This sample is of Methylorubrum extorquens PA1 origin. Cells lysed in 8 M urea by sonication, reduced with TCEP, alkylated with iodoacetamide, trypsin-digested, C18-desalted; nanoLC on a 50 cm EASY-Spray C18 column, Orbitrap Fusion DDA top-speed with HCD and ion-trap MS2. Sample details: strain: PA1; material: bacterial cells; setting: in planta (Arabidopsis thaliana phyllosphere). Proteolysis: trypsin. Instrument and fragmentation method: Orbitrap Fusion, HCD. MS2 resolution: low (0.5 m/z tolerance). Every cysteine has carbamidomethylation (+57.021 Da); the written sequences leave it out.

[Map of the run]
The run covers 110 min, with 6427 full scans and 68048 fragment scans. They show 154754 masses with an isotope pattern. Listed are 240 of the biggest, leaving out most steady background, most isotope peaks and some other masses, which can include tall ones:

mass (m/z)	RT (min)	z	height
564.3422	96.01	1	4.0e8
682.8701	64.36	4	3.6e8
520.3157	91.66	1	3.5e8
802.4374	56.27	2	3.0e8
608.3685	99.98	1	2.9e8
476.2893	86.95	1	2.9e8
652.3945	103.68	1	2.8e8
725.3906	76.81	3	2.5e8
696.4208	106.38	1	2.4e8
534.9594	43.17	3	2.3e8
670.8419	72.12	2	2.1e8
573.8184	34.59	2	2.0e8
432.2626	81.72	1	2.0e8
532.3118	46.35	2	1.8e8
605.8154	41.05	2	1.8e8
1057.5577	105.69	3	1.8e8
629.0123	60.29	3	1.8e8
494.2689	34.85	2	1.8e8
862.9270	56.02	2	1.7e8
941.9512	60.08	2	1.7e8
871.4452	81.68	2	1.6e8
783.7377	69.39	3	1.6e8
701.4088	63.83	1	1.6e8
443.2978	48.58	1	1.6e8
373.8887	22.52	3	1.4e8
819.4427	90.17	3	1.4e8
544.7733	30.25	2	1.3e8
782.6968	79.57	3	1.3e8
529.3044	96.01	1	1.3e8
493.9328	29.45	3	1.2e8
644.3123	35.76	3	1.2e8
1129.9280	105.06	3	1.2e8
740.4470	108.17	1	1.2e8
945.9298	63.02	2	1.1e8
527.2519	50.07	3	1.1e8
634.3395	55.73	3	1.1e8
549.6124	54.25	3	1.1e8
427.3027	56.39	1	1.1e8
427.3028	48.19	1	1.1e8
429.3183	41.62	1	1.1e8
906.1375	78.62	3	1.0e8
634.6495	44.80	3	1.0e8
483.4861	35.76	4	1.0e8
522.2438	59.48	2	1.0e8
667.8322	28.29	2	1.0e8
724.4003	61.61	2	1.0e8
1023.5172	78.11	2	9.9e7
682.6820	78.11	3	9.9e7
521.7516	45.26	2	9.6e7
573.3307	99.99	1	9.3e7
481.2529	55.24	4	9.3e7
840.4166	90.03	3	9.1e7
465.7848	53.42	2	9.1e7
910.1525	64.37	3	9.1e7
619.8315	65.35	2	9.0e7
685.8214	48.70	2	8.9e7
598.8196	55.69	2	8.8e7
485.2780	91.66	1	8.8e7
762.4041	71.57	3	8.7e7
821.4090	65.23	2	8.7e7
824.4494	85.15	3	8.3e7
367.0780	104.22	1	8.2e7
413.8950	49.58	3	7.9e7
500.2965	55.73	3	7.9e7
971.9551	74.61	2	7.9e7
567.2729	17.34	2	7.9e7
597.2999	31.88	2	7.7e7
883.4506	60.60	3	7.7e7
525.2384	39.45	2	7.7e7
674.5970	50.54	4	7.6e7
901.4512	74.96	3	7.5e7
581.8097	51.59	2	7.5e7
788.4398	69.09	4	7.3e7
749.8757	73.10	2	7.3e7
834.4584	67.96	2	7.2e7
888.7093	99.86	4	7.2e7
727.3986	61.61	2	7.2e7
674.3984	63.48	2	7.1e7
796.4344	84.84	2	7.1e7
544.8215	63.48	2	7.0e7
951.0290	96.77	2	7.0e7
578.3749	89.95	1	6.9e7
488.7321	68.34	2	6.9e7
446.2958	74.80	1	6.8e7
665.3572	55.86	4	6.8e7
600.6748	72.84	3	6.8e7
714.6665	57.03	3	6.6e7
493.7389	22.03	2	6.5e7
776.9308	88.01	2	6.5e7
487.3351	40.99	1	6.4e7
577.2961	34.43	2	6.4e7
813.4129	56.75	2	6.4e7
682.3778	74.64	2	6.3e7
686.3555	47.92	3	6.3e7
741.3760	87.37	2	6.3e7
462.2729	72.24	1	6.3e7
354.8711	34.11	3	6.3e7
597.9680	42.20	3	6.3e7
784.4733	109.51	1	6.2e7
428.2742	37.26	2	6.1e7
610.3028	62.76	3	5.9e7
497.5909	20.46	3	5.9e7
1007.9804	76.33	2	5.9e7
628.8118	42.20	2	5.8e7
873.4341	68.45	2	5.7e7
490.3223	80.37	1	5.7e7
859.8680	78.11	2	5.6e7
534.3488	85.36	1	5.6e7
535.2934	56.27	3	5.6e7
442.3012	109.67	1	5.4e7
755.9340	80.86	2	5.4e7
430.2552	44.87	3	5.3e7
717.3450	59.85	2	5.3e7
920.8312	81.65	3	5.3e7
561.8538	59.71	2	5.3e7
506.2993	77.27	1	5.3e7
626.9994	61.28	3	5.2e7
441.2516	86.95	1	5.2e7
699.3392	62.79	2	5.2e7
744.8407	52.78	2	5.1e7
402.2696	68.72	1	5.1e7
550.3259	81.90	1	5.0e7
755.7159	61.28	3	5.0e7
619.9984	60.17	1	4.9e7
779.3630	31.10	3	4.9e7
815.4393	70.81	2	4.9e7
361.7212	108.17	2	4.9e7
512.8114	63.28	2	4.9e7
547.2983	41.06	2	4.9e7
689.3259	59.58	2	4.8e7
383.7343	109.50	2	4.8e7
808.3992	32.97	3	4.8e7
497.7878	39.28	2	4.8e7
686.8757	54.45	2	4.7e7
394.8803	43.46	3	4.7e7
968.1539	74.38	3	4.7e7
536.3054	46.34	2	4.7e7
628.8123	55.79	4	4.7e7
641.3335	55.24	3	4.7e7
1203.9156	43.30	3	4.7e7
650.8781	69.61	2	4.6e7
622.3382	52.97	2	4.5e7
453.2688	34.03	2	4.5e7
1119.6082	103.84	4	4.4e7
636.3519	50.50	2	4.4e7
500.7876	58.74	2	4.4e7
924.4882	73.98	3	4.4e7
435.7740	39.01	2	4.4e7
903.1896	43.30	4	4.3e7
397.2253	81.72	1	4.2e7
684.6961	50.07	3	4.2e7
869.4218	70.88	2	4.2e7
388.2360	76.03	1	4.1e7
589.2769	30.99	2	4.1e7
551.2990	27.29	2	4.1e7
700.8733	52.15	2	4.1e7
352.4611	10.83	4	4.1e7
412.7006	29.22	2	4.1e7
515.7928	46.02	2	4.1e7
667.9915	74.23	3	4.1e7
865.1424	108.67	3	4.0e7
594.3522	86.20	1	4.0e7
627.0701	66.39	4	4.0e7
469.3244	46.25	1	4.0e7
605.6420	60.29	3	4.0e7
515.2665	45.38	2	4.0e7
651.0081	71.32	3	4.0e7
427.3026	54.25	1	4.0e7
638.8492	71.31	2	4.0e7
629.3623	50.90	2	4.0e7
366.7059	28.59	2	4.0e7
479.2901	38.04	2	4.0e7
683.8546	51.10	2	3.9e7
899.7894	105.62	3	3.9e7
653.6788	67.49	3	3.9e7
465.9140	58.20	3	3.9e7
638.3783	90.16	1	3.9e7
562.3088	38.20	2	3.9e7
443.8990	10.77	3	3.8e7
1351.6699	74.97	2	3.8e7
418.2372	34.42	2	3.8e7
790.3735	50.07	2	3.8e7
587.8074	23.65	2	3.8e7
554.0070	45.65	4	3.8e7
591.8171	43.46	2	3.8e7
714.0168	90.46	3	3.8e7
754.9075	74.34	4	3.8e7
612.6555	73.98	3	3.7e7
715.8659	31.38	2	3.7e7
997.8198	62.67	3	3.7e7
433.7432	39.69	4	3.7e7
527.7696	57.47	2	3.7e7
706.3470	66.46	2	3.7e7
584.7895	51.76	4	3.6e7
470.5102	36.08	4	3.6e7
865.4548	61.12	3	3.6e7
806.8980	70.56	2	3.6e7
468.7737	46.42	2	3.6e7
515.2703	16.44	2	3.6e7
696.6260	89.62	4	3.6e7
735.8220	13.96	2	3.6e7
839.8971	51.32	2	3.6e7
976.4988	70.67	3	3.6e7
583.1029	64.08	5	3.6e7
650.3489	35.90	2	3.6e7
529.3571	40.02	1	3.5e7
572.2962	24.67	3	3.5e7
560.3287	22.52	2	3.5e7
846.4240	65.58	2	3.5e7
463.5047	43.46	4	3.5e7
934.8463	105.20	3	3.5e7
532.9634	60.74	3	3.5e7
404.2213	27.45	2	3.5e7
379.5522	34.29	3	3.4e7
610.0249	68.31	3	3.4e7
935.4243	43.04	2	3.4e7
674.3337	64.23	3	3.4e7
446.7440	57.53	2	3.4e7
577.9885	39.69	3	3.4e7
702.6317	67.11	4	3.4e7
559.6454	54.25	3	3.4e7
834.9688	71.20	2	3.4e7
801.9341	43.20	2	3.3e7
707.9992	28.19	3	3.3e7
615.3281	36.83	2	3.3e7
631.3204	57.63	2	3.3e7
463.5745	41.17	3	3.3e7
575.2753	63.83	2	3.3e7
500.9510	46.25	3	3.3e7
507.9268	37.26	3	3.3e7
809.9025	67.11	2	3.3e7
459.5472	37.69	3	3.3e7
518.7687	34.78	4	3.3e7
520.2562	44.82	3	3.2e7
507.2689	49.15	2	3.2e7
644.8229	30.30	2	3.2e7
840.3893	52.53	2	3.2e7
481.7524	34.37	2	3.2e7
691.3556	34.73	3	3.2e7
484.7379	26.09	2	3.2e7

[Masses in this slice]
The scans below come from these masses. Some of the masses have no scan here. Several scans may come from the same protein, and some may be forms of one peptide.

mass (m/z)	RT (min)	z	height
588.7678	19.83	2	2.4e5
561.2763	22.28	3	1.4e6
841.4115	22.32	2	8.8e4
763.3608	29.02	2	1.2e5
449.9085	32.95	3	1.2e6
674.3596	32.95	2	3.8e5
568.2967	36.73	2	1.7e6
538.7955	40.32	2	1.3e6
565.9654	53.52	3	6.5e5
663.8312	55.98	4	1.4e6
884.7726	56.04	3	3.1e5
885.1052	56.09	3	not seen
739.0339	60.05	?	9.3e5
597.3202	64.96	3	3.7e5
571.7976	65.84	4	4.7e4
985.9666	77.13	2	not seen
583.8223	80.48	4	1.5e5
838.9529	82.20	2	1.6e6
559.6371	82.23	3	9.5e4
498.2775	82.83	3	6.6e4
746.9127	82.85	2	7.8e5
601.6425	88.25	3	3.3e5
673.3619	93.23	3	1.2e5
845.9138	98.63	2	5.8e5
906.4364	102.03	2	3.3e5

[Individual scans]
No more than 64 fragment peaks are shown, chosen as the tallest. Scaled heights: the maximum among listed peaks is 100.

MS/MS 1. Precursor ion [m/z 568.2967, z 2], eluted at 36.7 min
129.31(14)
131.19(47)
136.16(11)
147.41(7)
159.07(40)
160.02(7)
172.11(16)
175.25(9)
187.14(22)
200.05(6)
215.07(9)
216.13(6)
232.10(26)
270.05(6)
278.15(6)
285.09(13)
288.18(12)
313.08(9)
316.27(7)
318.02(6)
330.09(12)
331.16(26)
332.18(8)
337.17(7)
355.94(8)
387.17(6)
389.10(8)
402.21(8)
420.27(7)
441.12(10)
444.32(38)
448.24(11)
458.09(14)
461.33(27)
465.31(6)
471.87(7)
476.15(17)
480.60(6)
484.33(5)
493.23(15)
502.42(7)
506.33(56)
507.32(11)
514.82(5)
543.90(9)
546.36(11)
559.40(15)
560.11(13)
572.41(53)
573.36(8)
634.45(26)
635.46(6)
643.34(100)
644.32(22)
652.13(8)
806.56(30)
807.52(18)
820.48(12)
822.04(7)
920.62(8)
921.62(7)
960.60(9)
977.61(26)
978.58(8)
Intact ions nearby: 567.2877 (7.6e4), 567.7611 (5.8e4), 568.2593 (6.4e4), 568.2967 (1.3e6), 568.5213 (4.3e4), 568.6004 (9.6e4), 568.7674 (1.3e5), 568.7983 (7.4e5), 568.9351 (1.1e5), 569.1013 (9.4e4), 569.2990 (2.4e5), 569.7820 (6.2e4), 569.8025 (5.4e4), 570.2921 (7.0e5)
Possible identities:
1) SAGNYAQIVGR: 99%
From: Large ribosomal subunit protein uL2 (rplB, A9W4Q4, Methylorubrum extorquens)
Fragment ions: 131.19 -> a2; 136.16 -> imm Y; 159.07 -> b2; 175.25 -> y1; 215.07 -> y2-17; 232.10 -> y2; 313.08 -> b4-17; 330.09 -> b4; 331.16 -> y3; 444.32 -> y4; 465.31 -> a5; 476.15 -> b5-17; 493.23 -> b5; 546.36 -> b6-18; 559.40 -> precursor-18^2; 572.41 -> y5; 573.36 -> y5 iso1; 643.34 -> y6; 644.32 -> y6 iso1; 806.56 -> y7; 807.52 -> y7 iso1; 920.62 -> y8; 960.60 -> y9-17; 977.61 -> y9; 978.58 -> y9 iso1

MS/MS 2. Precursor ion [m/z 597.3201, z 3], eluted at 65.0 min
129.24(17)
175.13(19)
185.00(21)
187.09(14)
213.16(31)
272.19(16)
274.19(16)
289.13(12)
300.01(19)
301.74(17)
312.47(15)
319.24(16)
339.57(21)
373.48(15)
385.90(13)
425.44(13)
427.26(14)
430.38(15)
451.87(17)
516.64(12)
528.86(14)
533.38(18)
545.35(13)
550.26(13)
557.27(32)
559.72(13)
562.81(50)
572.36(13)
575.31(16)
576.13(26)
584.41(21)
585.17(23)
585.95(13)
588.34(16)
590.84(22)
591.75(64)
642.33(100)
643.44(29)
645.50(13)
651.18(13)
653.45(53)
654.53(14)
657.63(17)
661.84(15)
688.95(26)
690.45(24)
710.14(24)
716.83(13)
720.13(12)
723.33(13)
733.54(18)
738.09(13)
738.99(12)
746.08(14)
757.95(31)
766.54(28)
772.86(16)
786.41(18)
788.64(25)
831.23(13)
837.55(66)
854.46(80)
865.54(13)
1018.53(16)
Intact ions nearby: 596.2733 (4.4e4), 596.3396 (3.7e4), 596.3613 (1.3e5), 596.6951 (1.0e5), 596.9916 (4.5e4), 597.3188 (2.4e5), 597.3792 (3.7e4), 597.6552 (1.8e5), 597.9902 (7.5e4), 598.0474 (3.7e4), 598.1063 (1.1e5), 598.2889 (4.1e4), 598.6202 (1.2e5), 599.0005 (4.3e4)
Possible identities:
1) HTETALLAVPDPDAALR: 99%
From: FAD-binding oxidoreductase (KEC54_00880, A0AAX3WFI2, Methylorubrum extorquens)
Fragment ions: 175.13 -> y1; 430.38 -> y4; 545.35 -> y5; 591.75 -> precursor-18^3; 642.33 -> y6; 643.44 -> y6 iso1; 653.45 -> b6; 654.53 -> b6 iso1; 766.54 -> b7; 837.55 -> b8; 854.46 -> y8

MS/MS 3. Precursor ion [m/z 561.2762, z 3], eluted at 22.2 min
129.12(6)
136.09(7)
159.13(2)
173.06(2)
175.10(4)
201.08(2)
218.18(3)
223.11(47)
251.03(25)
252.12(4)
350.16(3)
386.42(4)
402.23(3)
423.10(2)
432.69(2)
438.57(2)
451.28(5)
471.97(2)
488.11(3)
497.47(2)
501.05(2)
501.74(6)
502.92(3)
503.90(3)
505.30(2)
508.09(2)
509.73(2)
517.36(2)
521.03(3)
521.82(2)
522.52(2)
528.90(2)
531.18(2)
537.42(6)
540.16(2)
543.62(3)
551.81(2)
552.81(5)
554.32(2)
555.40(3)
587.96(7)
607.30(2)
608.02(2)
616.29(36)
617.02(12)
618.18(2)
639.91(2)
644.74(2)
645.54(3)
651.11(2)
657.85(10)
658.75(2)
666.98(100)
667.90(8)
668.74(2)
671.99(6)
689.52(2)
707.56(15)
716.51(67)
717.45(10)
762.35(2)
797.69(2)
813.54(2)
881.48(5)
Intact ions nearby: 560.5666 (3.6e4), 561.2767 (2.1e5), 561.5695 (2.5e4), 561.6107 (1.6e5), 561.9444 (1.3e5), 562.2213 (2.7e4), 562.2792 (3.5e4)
Possible identities:
1) SYVTGTATGSPEEARR: 99%
From: Outer membrane protein assembly factor BamA (bamA, B7KZG8, Methylorubrum extorquens)
Fragment ions: 136.09 -> imm Y; 175.10 -> y1; 223.11 -> a2; 251.03 -> b2; 350.16 -> b3; 402.23 -> y3; 501.74 -> y9^2; 531.18 -> y4; 537.42 -> y10^2; 587.96 -> y11^2; 616.29 -> y12^2; 657.85 -> y13-18^2; 666.98 -> y13^2; 707.56 -> y14-18^2; 716.51 -> y14^2

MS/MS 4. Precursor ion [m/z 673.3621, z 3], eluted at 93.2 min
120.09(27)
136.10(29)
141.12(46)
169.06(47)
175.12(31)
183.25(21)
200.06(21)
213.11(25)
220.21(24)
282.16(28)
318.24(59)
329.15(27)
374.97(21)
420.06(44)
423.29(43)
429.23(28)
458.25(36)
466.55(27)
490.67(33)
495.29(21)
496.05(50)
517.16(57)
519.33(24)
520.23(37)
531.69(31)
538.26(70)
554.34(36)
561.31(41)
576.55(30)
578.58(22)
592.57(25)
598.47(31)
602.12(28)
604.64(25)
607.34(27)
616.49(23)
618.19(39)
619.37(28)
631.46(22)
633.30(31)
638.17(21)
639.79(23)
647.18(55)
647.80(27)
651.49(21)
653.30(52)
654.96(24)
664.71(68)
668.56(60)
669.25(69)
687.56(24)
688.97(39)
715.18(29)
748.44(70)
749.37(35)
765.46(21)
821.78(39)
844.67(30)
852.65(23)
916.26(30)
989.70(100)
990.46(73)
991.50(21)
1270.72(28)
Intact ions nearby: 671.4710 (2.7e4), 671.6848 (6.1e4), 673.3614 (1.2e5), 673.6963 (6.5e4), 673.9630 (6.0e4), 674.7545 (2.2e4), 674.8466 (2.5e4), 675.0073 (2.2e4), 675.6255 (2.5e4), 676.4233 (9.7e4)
Possible identities:
1) HDVSVPIPAIPAFLEAADR: 95%
From: FAD-binding oxidoreductase (KEC54_00880, A0AAX3WFI2, Methylorubrum extorquens)
Fragment ions: 120.09 -> imm F; 175.12 -> y1; 220.21 -> b4^2; 318.24 -> b6^2; 374.97 -> b7^2; 423.29 -> b8^2; 495.29 -> y9^2; 538.26 -> b5; 561.31 -> y5; 578.58 -> y11-18^2; 607.34 -> a6; 748.44 -> b7; 749.37 -> b7 iso1; 1270.72 -> y12

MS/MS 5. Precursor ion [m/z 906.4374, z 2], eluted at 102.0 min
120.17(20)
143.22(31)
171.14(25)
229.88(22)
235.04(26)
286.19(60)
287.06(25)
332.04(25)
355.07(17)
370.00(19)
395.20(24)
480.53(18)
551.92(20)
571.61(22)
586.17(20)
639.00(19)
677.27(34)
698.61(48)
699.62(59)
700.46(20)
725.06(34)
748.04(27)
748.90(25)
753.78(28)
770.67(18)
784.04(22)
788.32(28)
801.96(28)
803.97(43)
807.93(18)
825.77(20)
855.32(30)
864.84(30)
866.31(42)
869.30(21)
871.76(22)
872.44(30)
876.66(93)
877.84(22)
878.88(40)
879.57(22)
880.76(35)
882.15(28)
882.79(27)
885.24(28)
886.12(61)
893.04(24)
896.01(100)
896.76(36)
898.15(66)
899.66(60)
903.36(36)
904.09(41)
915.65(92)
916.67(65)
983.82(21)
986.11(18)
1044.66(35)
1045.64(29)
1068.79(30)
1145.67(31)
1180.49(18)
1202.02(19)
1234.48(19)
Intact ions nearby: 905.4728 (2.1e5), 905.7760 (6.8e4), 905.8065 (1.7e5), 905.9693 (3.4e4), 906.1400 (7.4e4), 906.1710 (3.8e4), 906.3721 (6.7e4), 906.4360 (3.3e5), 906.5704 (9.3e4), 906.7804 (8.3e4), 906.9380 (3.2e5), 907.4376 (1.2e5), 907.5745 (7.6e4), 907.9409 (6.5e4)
Possible identities:
1) GIDFSFTEPYFLGYR: 99%
From: Outer membrane protein assembly factor BamA (bamA, B7KZG8, Methylorubrum extorquens)
Fragment ions: 120.17 -> imm F; 143.22 -> a2; 171.14 -> b2; 286.19 -> b3; 395.20 -> y3; 879.57 -> b8-18; 915.65 -> y7; 916.67 -> y7 iso1; 1044.66 -> y8; 1045.64 -> y8 iso1; 1145.67 -> y9

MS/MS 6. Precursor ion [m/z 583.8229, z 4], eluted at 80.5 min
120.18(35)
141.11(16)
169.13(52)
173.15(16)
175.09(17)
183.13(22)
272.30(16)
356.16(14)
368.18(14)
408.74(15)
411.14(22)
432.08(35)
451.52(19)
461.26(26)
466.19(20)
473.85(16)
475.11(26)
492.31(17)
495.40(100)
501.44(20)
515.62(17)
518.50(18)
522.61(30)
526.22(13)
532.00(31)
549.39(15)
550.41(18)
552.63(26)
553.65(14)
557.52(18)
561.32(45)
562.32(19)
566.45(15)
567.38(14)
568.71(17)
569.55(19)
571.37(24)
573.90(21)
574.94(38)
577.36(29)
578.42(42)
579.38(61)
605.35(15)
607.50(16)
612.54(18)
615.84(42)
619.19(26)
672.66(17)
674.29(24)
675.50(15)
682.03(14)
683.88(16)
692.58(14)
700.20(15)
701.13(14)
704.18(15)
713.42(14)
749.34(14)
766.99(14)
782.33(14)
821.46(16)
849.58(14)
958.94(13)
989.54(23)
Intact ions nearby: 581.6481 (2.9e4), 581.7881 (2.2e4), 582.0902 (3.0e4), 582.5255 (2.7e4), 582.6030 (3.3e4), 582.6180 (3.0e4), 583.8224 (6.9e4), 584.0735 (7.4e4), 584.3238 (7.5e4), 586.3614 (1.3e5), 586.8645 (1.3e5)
Relative to scan 4, the neutral mass is about 314.20 Da heavier. The peaks in common include that scan's y1, y5 and y9^2. Moved by the same mass, divided by the ion's charge: that scan's b7^2 to 532.00 (b10^2 here).
Possible identities:
1) SVKHDVSVPIPAIPAFLEAADR: 99%
From: FAD-binding oxidoreductase (KEC54_00880, A0AAX3WFI2, Methylorubrum extorquens)
Fragment ions: 120.18 -> imm F; 169.13 -> b2-18; 175.09 -> y1; 411.14 -> b12^3 or y7^2; 432.08 -> y4; 495.40 -> y9^2; 532.00 -> b10^2; 561.32 -> y5; 562.32 -> y5 iso1; 578.42 -> y11-18^2; 579.38 -> precursor-18^4; 615.84 -> b12^2; 672.66 -> b13^2; 674.29 -> y6; 692.58 -> y13^2; 749.34 -> y21^3; 821.46 -> y7; 989.54 -> y9

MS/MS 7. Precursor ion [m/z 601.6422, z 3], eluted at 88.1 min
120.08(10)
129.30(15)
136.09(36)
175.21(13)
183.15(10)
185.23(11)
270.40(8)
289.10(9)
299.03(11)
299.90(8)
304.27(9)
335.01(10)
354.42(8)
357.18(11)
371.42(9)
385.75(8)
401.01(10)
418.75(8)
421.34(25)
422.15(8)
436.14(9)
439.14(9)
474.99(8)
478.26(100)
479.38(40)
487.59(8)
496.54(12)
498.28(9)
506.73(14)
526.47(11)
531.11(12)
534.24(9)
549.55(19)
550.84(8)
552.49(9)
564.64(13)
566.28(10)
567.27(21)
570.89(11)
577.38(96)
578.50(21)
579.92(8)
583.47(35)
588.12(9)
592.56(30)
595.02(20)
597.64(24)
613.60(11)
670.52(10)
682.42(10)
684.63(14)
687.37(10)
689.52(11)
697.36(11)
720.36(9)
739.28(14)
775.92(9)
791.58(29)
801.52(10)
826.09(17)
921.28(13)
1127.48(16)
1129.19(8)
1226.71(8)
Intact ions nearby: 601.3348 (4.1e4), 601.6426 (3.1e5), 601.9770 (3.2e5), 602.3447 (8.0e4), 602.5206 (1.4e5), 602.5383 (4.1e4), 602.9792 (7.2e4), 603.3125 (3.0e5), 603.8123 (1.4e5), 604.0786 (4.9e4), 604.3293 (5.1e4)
Possible identities:
1) YYKELWEDVVGFVR: 99%
From: Outer membrane protein assembly factor BamA (bamA, B7KZG8, Methylorubrum extorquens)
Fragment ions: 120.08 -> imm F; 136.09 -> imm Y; 175.21 -> y1; 421.34 -> y3; 422.15 -> y3 iso1; 478.26 -> y4; 479.38 -> y4 iso1; 506.73 -> b7^2; 564.64 -> b8^2; 566.28 -> b4-18; 567.27 -> b4-17; 577.38 -> y5; 578.50 -> y5 iso1; 697.36 -> b5; 739.28 -> y12^2; 791.58 -> y7; 1127.48 -> b8; 1226.71 -> b9

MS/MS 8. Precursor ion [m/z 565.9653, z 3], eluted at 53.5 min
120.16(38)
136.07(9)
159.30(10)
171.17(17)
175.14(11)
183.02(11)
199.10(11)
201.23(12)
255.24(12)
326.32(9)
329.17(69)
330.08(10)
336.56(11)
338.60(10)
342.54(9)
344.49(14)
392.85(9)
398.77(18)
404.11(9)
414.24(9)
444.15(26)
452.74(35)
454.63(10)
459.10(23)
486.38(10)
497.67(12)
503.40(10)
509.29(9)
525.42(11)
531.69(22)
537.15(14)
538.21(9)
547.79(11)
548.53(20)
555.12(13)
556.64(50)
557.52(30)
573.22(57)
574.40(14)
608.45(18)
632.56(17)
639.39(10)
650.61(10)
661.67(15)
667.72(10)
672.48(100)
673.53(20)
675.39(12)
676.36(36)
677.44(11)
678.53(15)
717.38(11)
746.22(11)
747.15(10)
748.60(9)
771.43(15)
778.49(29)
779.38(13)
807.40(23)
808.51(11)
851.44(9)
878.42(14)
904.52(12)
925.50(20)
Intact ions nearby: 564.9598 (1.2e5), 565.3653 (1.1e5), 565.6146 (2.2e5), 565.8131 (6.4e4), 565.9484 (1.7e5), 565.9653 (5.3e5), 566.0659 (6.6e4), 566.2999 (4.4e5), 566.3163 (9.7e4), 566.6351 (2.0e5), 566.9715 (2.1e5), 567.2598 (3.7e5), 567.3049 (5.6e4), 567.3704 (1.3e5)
Possible identities:
1) ATHQVALGFVVEDGPR: 99%
From: Outer membrane protein assembly factor BamA (bamA, B7KZG8, Methylorubrum extorquens)
Fragment ions: 120.16 -> imm F; 175.14 -> y1; 329.17 -> y3; 444.15 -> y4; 537.15 -> b5; 573.22 -> y5; 574.40 -> y5 iso1; 608.45 -> b6; 672.48 -> y6; 673.53 -> y6 iso1; 771.43 -> y7; 778.49 -> b8; 779.38 -> b8 iso1; 925.50 -> b9

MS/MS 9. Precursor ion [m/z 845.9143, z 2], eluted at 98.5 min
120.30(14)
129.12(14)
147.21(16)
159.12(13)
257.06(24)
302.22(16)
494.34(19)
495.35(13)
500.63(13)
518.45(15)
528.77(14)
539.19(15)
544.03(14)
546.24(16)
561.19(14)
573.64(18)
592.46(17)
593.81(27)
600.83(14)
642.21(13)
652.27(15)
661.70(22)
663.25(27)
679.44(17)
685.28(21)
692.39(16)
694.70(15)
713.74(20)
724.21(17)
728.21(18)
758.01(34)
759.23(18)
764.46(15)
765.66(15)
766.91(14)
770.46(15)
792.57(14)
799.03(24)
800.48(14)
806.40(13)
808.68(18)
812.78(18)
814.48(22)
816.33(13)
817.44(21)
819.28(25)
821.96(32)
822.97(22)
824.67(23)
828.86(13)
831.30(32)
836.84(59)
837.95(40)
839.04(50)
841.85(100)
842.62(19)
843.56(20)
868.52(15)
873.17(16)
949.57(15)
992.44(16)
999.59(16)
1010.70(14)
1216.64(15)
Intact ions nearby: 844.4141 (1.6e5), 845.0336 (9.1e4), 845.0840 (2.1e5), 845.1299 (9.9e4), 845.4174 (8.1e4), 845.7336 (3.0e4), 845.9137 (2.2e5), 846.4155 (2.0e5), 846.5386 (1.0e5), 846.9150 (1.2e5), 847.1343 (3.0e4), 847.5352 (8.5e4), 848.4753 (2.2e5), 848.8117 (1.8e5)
Possible identities:
1) GLMSSSEMNFLSFIK: 90%
From: Outer membrane protein assembly factor BamA (bamA, B7KZG8, Methylorubrum extorquens)
Fragment ions: 120.30 -> imm F; 129.12 -> y1-18; 147.21 -> y1; 302.22 -> b3; 494.34 -> y4; 692.39 -> b7; 817.44 -> y14^2; 836.84 -> precursor-18^2; 868.52 -> y7; 999.59 -> y8

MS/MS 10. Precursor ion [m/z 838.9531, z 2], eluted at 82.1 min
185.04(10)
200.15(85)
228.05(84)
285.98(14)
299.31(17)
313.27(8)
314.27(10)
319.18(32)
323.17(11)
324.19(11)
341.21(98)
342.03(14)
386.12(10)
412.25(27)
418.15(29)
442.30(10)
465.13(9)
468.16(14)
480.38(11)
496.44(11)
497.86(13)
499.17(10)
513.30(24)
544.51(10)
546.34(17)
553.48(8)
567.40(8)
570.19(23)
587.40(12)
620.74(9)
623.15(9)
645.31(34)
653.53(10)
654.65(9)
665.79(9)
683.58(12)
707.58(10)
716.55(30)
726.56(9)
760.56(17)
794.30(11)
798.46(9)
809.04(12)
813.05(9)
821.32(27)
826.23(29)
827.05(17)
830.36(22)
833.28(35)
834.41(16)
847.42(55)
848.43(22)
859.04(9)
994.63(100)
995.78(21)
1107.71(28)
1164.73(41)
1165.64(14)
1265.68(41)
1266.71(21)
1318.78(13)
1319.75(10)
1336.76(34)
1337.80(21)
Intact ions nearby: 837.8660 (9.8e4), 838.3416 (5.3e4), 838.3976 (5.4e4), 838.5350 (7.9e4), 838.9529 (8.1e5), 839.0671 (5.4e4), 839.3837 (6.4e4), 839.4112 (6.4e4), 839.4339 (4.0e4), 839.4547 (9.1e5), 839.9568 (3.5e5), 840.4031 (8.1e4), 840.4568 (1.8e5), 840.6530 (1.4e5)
Possible identities:
1) NLLATGLFSDVQVSGR: 99%
From: Outer membrane protein assembly factor BamA (bamA, B7KZG8, Methylorubrum extorquens)
Fragment ions: 200.15 -> a2; 228.05 -> b2; 313.27 -> a3; 319.18 -> y3; 323.17 -> b3-18; 324.19 -> b3-17; 341.21 -> b3; 412.25 -> b4; 418.15 -> y4; 496.44 -> b5-17; 497.86 -> y9^2; 513.30 -> b5; 546.34 -> y5; 553.48 -> b6-17; 570.19 -> b6; 645.31 -> y6; 683.58 -> b7; 716.55 -> y14-18^2; 760.56 -> y7; 847.42 -> y8; 848.43 -> y8 iso1; 994.63 -> y9; 995.78 -> y9 iso1; 1107.71 -> y10; 1164.73 -> y11; 1165.64 -> y11 iso1; 1265.68 -> y12; 1266.71 -> y12 iso1; 1336.76 -> y13; 1337.80 -> y13 iso1

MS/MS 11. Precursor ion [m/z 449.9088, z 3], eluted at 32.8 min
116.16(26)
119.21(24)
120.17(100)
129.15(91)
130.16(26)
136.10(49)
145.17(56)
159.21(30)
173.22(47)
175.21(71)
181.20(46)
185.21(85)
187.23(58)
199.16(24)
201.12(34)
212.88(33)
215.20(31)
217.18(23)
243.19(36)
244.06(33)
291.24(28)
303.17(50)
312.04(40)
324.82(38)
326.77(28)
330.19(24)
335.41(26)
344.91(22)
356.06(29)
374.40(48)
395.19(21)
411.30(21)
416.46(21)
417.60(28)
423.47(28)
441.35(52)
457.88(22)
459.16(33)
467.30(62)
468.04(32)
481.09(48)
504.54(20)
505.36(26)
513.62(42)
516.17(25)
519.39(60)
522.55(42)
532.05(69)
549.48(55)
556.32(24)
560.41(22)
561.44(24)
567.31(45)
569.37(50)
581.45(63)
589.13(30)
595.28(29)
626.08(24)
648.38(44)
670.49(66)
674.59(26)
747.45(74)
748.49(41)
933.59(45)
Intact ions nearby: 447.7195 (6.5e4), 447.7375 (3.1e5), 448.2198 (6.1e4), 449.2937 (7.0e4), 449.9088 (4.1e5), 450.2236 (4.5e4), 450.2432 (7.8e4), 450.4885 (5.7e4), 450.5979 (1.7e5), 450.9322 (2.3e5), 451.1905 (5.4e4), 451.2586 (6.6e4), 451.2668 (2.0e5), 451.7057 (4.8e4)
Possible identities:
1) ATLESVVETKDR: 99%
From: Outer membrane protein assembly factor BamA (bamA, B7KZG8, Methylorubrum extorquens)
Fragment ions: 145.17 -> a2; 173.22 -> b2; 175.21 -> y1; 374.40 -> y6^2; 467.30 -> y8^2; 519.39 -> y4; 532.05 -> y9^2; 648.38 -> y5; 747.45 -> y6; 748.49 -> y6 iso1; 933.59 -> y8

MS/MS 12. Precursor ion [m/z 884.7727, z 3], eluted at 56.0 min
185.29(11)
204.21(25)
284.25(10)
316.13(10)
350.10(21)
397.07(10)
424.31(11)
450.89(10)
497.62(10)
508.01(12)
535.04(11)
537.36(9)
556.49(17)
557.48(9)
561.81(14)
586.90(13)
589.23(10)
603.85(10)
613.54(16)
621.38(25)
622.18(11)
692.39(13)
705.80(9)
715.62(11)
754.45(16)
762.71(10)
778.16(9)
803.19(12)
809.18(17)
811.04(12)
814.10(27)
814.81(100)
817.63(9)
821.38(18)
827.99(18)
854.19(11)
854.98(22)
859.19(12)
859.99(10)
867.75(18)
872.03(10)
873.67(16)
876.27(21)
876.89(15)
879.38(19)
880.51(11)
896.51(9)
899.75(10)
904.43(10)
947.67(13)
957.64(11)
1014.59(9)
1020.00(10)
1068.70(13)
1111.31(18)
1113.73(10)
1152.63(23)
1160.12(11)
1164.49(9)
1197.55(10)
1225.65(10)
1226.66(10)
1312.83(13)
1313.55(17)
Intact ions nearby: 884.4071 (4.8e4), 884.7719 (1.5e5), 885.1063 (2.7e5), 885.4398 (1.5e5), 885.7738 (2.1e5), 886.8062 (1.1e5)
Possible identities:
1) LVHGQCFATVGAVSNPDHMNISLGK: 99%
From: Large ribosomal subunit protein uL2 (rplB, A9W4Q4, Methylorubrum extorquens)
Fragment ions: 204.21 -> y2; 350.10 -> b3; 556.49 -> y10^2; 621.38 -> b12^2; 1014.59 -> y9 or b9; 1068.70 -> b20^2; 1113.73 -> b10; 1225.65 -> y11; 1226.66 -> y11 iso1

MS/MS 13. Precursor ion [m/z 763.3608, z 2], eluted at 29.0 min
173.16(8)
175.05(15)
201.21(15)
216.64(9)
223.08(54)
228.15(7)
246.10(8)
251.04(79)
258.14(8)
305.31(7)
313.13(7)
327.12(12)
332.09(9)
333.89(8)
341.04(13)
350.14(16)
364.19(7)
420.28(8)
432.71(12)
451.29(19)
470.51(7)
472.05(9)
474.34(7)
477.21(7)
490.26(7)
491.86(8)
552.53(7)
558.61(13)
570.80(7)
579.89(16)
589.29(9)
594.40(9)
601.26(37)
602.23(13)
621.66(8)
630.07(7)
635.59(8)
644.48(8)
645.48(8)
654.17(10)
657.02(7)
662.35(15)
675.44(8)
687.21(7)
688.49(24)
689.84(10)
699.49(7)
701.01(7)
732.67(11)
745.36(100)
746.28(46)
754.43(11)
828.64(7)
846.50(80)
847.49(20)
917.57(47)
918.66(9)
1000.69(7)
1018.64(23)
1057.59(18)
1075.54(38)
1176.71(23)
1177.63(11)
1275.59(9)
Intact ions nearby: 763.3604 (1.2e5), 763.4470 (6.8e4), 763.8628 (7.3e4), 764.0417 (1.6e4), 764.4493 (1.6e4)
Compared with scan 3, the neutral mass is about 156.10 Da lighter. Shared peaks include scan 3's b2, b3 and y1. Moved by the same mass: that scan's y3 to 246.10 (y2 here).
Possible identities:
1) SYVTGTATGSPEEAR: 99%
From: Outer membrane protein assembly factor BamA (bamA, B7KZG8, Methylorubrum extorquens)
Fragment ions: 175.05 -> y1; 223.08 -> a2; 228.15 -> y2-18; 246.10 -> y2; 251.04 -> b2; 332.09 -> b3-18; 350.14 -> b3; 364.19 -> y7-18^2; 451.29 -> b4; 490.26 -> b5-18; 601.26 -> y5; 602.23 -> y5 iso1; 662.35 -> b7-18; 688.49 -> y6; 745.36 -> y7; 746.28 -> y7 iso1; 754.43 -> precursor-18^2; 846.50 -> y8; 847.49 -> y8 iso1; 917.57 -> y9; 918.66 -> y9 iso1; 1000.69 -> y10-18; 1018.64 -> y10; 1057.59 -> y11-18; 1075.54 -> y11; 1176.71 -> y12; 1177.63 -> y12 iso1; 1275.59 -> y13

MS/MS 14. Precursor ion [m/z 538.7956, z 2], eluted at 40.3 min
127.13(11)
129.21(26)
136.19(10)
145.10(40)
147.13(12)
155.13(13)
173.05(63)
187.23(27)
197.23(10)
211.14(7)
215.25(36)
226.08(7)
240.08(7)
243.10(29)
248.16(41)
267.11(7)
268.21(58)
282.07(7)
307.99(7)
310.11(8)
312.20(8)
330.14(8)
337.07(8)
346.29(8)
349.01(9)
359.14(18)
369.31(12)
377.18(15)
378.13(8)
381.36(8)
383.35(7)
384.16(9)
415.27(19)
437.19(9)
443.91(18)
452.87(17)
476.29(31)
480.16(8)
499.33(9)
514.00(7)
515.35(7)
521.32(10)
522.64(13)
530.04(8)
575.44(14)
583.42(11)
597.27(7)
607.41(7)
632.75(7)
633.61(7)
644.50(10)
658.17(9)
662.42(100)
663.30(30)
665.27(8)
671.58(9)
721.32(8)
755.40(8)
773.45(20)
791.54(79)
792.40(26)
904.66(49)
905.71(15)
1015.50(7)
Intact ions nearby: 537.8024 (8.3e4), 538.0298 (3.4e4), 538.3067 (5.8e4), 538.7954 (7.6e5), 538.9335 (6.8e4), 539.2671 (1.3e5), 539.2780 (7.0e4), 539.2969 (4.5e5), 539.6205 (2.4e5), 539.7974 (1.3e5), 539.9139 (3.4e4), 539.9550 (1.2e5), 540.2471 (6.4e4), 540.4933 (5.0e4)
Relative to scan 11, this peptide measures about 271.13 Da lighter. Shared peaks include that scan's b2. Moved by the same mass: scan 11's y4 to 248.16 (y2 here), y5 to 377.18 (y3 here), y6 to 476.29 (y4 here), y8 to 662.42 (y6 here).
Possible identities:
1) ATLESVVETK: 99%
From: Outer membrane protein assembly factor BamA (bamA, B7KZG8, Methylorubrum extorquens)
Fragment ions: 129.21 -> y1-18; 145.10 -> a2; 147.13 -> y1; 155.13 -> b2-18; 173.05 -> b2; 248.16 -> y2; 268.21 -> b3-18; 359.14 -> y3-18; 377.18 -> y3; 415.27 -> b4; 452.87 -> y8^2; 476.29 -> y4; 530.04 -> precursor-18^2; 575.44 -> y5; 583.42 -> b6-18; 662.42 -> y6; 663.30 -> y6 iso1; 773.45 -> y7-18; 791.54 -> y7; 792.40 -> y7 iso1; 904.66 -> y8; 905.71 -> y8 iso1

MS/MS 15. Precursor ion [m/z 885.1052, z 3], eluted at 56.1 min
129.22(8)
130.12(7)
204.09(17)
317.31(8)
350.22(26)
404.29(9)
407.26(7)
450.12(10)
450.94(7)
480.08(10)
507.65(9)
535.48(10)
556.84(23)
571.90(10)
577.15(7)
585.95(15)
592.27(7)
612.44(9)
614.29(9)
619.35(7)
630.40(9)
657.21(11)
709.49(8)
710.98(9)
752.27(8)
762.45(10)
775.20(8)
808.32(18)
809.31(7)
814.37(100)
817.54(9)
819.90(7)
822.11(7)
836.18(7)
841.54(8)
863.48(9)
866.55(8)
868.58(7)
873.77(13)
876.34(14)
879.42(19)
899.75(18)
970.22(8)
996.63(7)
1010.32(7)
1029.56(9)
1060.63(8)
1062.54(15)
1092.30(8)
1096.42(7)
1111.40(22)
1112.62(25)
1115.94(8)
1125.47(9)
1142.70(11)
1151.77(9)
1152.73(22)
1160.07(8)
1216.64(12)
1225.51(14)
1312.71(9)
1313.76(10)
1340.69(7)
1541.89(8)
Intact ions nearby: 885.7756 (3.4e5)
Possible identities:
1) LVHGQCFATVGAVSNPDHMNISLGK picked at isotope +1: 85%
2) something else: 15%
From: Large ribosomal subunit protein uL2 (rplB, A9W4Q4, Methylorubrum extorquens)
Fragment ions: 129.22 -> y1-18; 204.09 -> y2; 317.31 -> y3; 350.22 -> b3; 404.29 -> y4; 407.26 -> b4; 507.65 -> b9^2 or y9^2; 535.48 -> b5; 585.95 -> b11^2; 612.44 -> b12-18^2; 614.29 -> y6-17; 657.21 -> y12^2; 762.45 -> y7; 814.37 -> y23^3; 836.18 -> b24^3; 868.58 -> b17-18^2; 1096.42 -> b10-17; 1111.40 -> y10; 1115.94 -> b21-18^2; 1125.47 -> b21^2; 1225.51 -> y11; 1312.71 -> y12; 1340.69 -> b13; 1541.89 -> b15

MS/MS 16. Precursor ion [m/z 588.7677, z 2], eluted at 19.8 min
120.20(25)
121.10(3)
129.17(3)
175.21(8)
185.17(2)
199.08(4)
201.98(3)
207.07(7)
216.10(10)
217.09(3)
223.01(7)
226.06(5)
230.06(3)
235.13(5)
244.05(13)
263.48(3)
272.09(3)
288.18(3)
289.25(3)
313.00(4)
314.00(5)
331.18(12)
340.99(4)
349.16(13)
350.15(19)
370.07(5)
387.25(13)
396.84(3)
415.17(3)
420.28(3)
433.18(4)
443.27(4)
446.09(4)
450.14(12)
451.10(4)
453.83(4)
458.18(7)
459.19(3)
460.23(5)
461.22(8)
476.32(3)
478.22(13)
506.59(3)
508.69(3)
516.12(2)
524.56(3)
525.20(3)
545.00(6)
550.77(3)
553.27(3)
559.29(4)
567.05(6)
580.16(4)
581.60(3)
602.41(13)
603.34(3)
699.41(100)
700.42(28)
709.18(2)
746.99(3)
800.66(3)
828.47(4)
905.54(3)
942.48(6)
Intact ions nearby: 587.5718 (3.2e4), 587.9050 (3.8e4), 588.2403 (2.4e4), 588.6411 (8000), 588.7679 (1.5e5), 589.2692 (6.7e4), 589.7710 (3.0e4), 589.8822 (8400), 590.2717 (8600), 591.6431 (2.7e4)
Possible identities:
1) FSNEPGSAPDR: 99%
From: Outer membrane protein assembly factor BamA (bamA, B7KZG8, Methylorubrum extorquens)
Fragment ions: 175.21 -> y1; 207.07 -> a2; 235.13 -> b2; 331.18 -> b3-18; 349.16 -> b3; 350.15 -> y7^2; 387.25 -> y3; 450.14 -> a4; 458.18 -> y4; 460.23 -> b4-18; 461.22 -> b4-17; 478.22 -> b4; 602.41 -> y6; 603.34 -> y6 iso1; 699.41 -> y7; 700.42 -> y7 iso1; 828.47 -> y8; 942.48 -> y9

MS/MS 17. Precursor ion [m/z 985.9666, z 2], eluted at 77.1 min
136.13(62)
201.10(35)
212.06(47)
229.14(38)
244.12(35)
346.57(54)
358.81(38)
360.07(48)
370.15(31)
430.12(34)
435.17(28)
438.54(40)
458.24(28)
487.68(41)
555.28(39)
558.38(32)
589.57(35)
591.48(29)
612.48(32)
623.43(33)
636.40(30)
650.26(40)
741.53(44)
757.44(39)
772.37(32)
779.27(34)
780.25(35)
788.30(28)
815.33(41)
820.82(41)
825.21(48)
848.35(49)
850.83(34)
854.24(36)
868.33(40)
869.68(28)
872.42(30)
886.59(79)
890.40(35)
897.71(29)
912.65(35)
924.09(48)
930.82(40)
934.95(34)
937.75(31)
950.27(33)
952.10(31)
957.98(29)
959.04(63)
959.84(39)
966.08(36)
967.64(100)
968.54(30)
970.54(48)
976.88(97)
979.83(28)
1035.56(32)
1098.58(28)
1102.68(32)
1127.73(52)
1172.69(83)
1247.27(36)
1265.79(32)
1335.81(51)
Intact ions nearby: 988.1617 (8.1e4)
Possible identities:
1) AEPNFFYTDAAGEAAGLAR: 99%
From: Glycosyltransferase family 4 protein (KEC54_04150, A0AAX3WL90, Methylorubrum extorquens)
Fragment ions: 136.13 -> imm Y; 201.10 -> b2; 558.38 -> y6; 815.33 -> y9; 869.68 -> b7 or y10-17; 886.59 -> y10; 970.54 -> b8; 976.88 -> precursor-18^2; 1102.68 -> y12; 1265.79 -> y13

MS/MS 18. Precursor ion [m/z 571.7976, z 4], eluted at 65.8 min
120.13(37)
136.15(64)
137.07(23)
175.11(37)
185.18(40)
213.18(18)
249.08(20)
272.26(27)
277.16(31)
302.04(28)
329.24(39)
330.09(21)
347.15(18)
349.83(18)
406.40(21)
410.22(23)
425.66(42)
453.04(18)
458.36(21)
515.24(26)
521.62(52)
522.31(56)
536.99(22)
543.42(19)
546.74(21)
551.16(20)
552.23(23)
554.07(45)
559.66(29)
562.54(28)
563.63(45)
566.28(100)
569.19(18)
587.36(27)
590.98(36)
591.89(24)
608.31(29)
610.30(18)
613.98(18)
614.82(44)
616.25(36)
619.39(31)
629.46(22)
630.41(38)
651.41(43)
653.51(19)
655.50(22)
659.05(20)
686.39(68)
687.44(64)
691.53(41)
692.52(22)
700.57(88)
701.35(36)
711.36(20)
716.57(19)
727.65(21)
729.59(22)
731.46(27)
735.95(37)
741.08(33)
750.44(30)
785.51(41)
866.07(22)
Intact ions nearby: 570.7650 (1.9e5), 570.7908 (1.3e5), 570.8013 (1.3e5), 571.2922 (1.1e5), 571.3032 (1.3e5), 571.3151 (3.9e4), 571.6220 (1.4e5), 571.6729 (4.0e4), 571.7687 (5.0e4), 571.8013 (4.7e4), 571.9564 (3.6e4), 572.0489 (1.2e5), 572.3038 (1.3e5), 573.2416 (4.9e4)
Possible identities:
1) GTFHDEEGRLVASVAQEGLIR: 90%
From: Acyl-CoA thioesterase 2 (KEC54_11950, A0AAX3WNC6, Methylorubrum extorquens)
Fragment ions: 120.13 -> imm F; 175.11 -> y1; 458.36 -> y4; 515.24 -> b9^2; 522.31 -> y10^2; 587.36 -> y5; 614.82 -> y17^3; 700.57 -> b13^2; 785.51 -> b15^2

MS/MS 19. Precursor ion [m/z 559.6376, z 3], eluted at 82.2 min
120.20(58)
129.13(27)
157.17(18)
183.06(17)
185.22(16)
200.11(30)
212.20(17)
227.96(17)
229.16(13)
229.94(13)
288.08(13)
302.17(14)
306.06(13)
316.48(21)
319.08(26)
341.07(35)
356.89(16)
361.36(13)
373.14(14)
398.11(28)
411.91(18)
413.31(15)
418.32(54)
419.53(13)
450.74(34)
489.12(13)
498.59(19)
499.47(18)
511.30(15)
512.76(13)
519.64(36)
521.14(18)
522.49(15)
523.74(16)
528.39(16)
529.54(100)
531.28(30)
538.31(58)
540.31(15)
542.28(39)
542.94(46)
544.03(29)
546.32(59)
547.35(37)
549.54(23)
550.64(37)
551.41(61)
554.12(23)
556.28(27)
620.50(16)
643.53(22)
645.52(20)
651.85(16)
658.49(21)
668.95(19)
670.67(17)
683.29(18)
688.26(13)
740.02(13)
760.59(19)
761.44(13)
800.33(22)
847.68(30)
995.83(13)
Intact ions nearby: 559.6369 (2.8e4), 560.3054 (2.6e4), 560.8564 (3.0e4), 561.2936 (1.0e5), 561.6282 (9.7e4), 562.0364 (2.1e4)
The same neutral mass as scan 10, at another charge and at about the same time. Recurring here: that scan's b2, b3, b7, y3, y4, y5, y6 and y7.
Possible identities:
1) NLLATGLFSDVQVSGR: 99%
From: Outer membrane protein assembly factor BamA (bamA, B7KZG8, Methylorubrum extorquens)
Fragment ions: 120.20 -> imm F; 157.17 -> y1-18; 200.11 -> a2; 227.96 -> b2; 302.17 -> y3-17; 319.08 -> y3; 341.07 -> b3; 418.32 -> y4; 528.39 -> y5-18; 546.32 -> y5; 645.52 -> y6; 668.95 -> y13^2; 683.29 -> b7; 760.59 -> y7

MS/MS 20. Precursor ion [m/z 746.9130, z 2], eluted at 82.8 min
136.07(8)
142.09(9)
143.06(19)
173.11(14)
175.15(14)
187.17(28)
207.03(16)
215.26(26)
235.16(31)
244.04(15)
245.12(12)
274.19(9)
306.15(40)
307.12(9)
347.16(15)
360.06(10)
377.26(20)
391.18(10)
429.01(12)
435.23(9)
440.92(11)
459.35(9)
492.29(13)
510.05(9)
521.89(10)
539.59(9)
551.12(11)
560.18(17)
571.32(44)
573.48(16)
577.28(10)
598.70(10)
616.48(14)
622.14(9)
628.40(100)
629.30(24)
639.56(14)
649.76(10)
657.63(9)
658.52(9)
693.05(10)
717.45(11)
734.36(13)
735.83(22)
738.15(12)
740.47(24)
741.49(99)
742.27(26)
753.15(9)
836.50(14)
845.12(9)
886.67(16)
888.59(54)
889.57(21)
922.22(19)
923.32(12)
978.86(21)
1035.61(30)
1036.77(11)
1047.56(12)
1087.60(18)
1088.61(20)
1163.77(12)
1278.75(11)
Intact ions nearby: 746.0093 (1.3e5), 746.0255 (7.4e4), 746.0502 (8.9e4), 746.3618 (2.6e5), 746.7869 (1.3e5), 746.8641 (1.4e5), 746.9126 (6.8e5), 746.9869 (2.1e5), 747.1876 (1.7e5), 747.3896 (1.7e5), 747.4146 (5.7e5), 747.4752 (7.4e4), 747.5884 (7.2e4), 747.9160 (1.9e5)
Possible identities:
1) ITDQFFLGPSLVR: 99%
From: Outer membrane protein assembly factor BamA (bamA, B7KZG8, Methylorubrum extorquens)
Fragment ions: 175.15 -> y1; 187.17 -> a2; 215.26 -> b2; 274.19 -> y2; 571.32 -> y5; 577.28 -> a5; 628.40 -> y6; 629.30 -> y6 iso1; 734.36 -> b6-18; 738.15 -> precursor-18^2; 741.49 -> y7; 888.59 -> y8; 889.57 -> y8 iso1; 1035.61 -> y9; 1036.77 -> y9 iso1; 1088.61 -> b10-18; 1163.77 -> y10; 1278.75 -> y11

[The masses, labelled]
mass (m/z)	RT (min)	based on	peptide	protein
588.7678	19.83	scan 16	FSNEPGSAPDR	bamA
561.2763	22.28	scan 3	SYVTGTATGSPEEARR	bamA
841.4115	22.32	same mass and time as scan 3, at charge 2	SYVTGTATGSPEEARR	bamA
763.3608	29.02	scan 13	SYVTGTATGSPEEAR	bamA
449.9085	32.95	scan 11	ATLESVVETKDR	bamA
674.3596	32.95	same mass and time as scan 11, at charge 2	ATLESVVETKDR	bamA
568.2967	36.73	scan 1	SAGNYAQIVGR	rplB
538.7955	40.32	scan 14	ATLESVVETK	bamA
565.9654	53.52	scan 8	ATHQVALGFVVEDGPR	bamA
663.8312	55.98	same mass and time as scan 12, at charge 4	LVHGQCFATVGAVSNPDHMNISLGK	rplB
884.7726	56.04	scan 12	LVHGQCFATVGAVSNPDHMNISLGK	rplB
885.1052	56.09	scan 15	LVHGQCFATVGAVSNPDHMNISLGK picked at isotope +1	rplB
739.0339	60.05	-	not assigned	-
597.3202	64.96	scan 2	HTETALLAVPDPDAALR	FAD-binding oxidoreductase (A0AAX3WFI2)
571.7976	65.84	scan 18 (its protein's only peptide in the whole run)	GTFHDEEGRLVASVAQEGLIR	Acyl-CoA thioesterase 2 (A0AAX3WNC6) (rests on one peptide)
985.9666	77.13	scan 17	AEPNFFYTDAAGEAAGLAR	Glycosyltransferase family 4 protein (A0AAX3WL90)
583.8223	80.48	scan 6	SVKHDVSVPIPAIPAFLEAADR	FAD-binding oxidoreductase (A0AAX3WFI2)
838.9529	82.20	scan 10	NLLATGLFSDVQVSGR	bamA
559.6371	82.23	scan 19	NLLATGLFSDVQVSGR	bamA
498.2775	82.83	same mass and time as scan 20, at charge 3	ITDQFFLGPSLVR	bamA
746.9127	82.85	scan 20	ITDQFFLGPSLVR	bamA
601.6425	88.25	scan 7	YYKELWEDVVGFVR	bamA
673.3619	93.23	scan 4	HDVSVPIPAIPAFLEAADR	FAD-binding oxidoreductase (A0AAX3WFI2)
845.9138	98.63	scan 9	GLMSSSEMNFLSFIK	bamA
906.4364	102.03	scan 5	GIDFSFTEPYFLGYR	bamA

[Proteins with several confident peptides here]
- Scans 1, 12 and 15: 2 peptides of Large ribosomal subunit protein uL2 (rplB, A9W4Q4, Methylorubrum extorquens). These scans cover residues 158-168 and 184-208 of its 278 residues.
- Scans 2, 4 and 6: 3 peptides of FAD-binding oxidoreductase (KEC54_00880, A0AAX3WFI2, Methylorubrum extorquens). These scans cover residues 225-241 and 345-366 of its 465 residues.
- Scans 3, 5, 7, 8, 9, 10, 11, 13, 14, 16, 19 and 20: 11 peptides of Outer membrane protein assembly factor BamA (bamA, B7KZG8, Methylorubrum extorquens). These scans cover residues 53-84, 112-123, 196-210, 335-350, 404-414, 471-485, 650-663 and 679-691 of its 854 residues.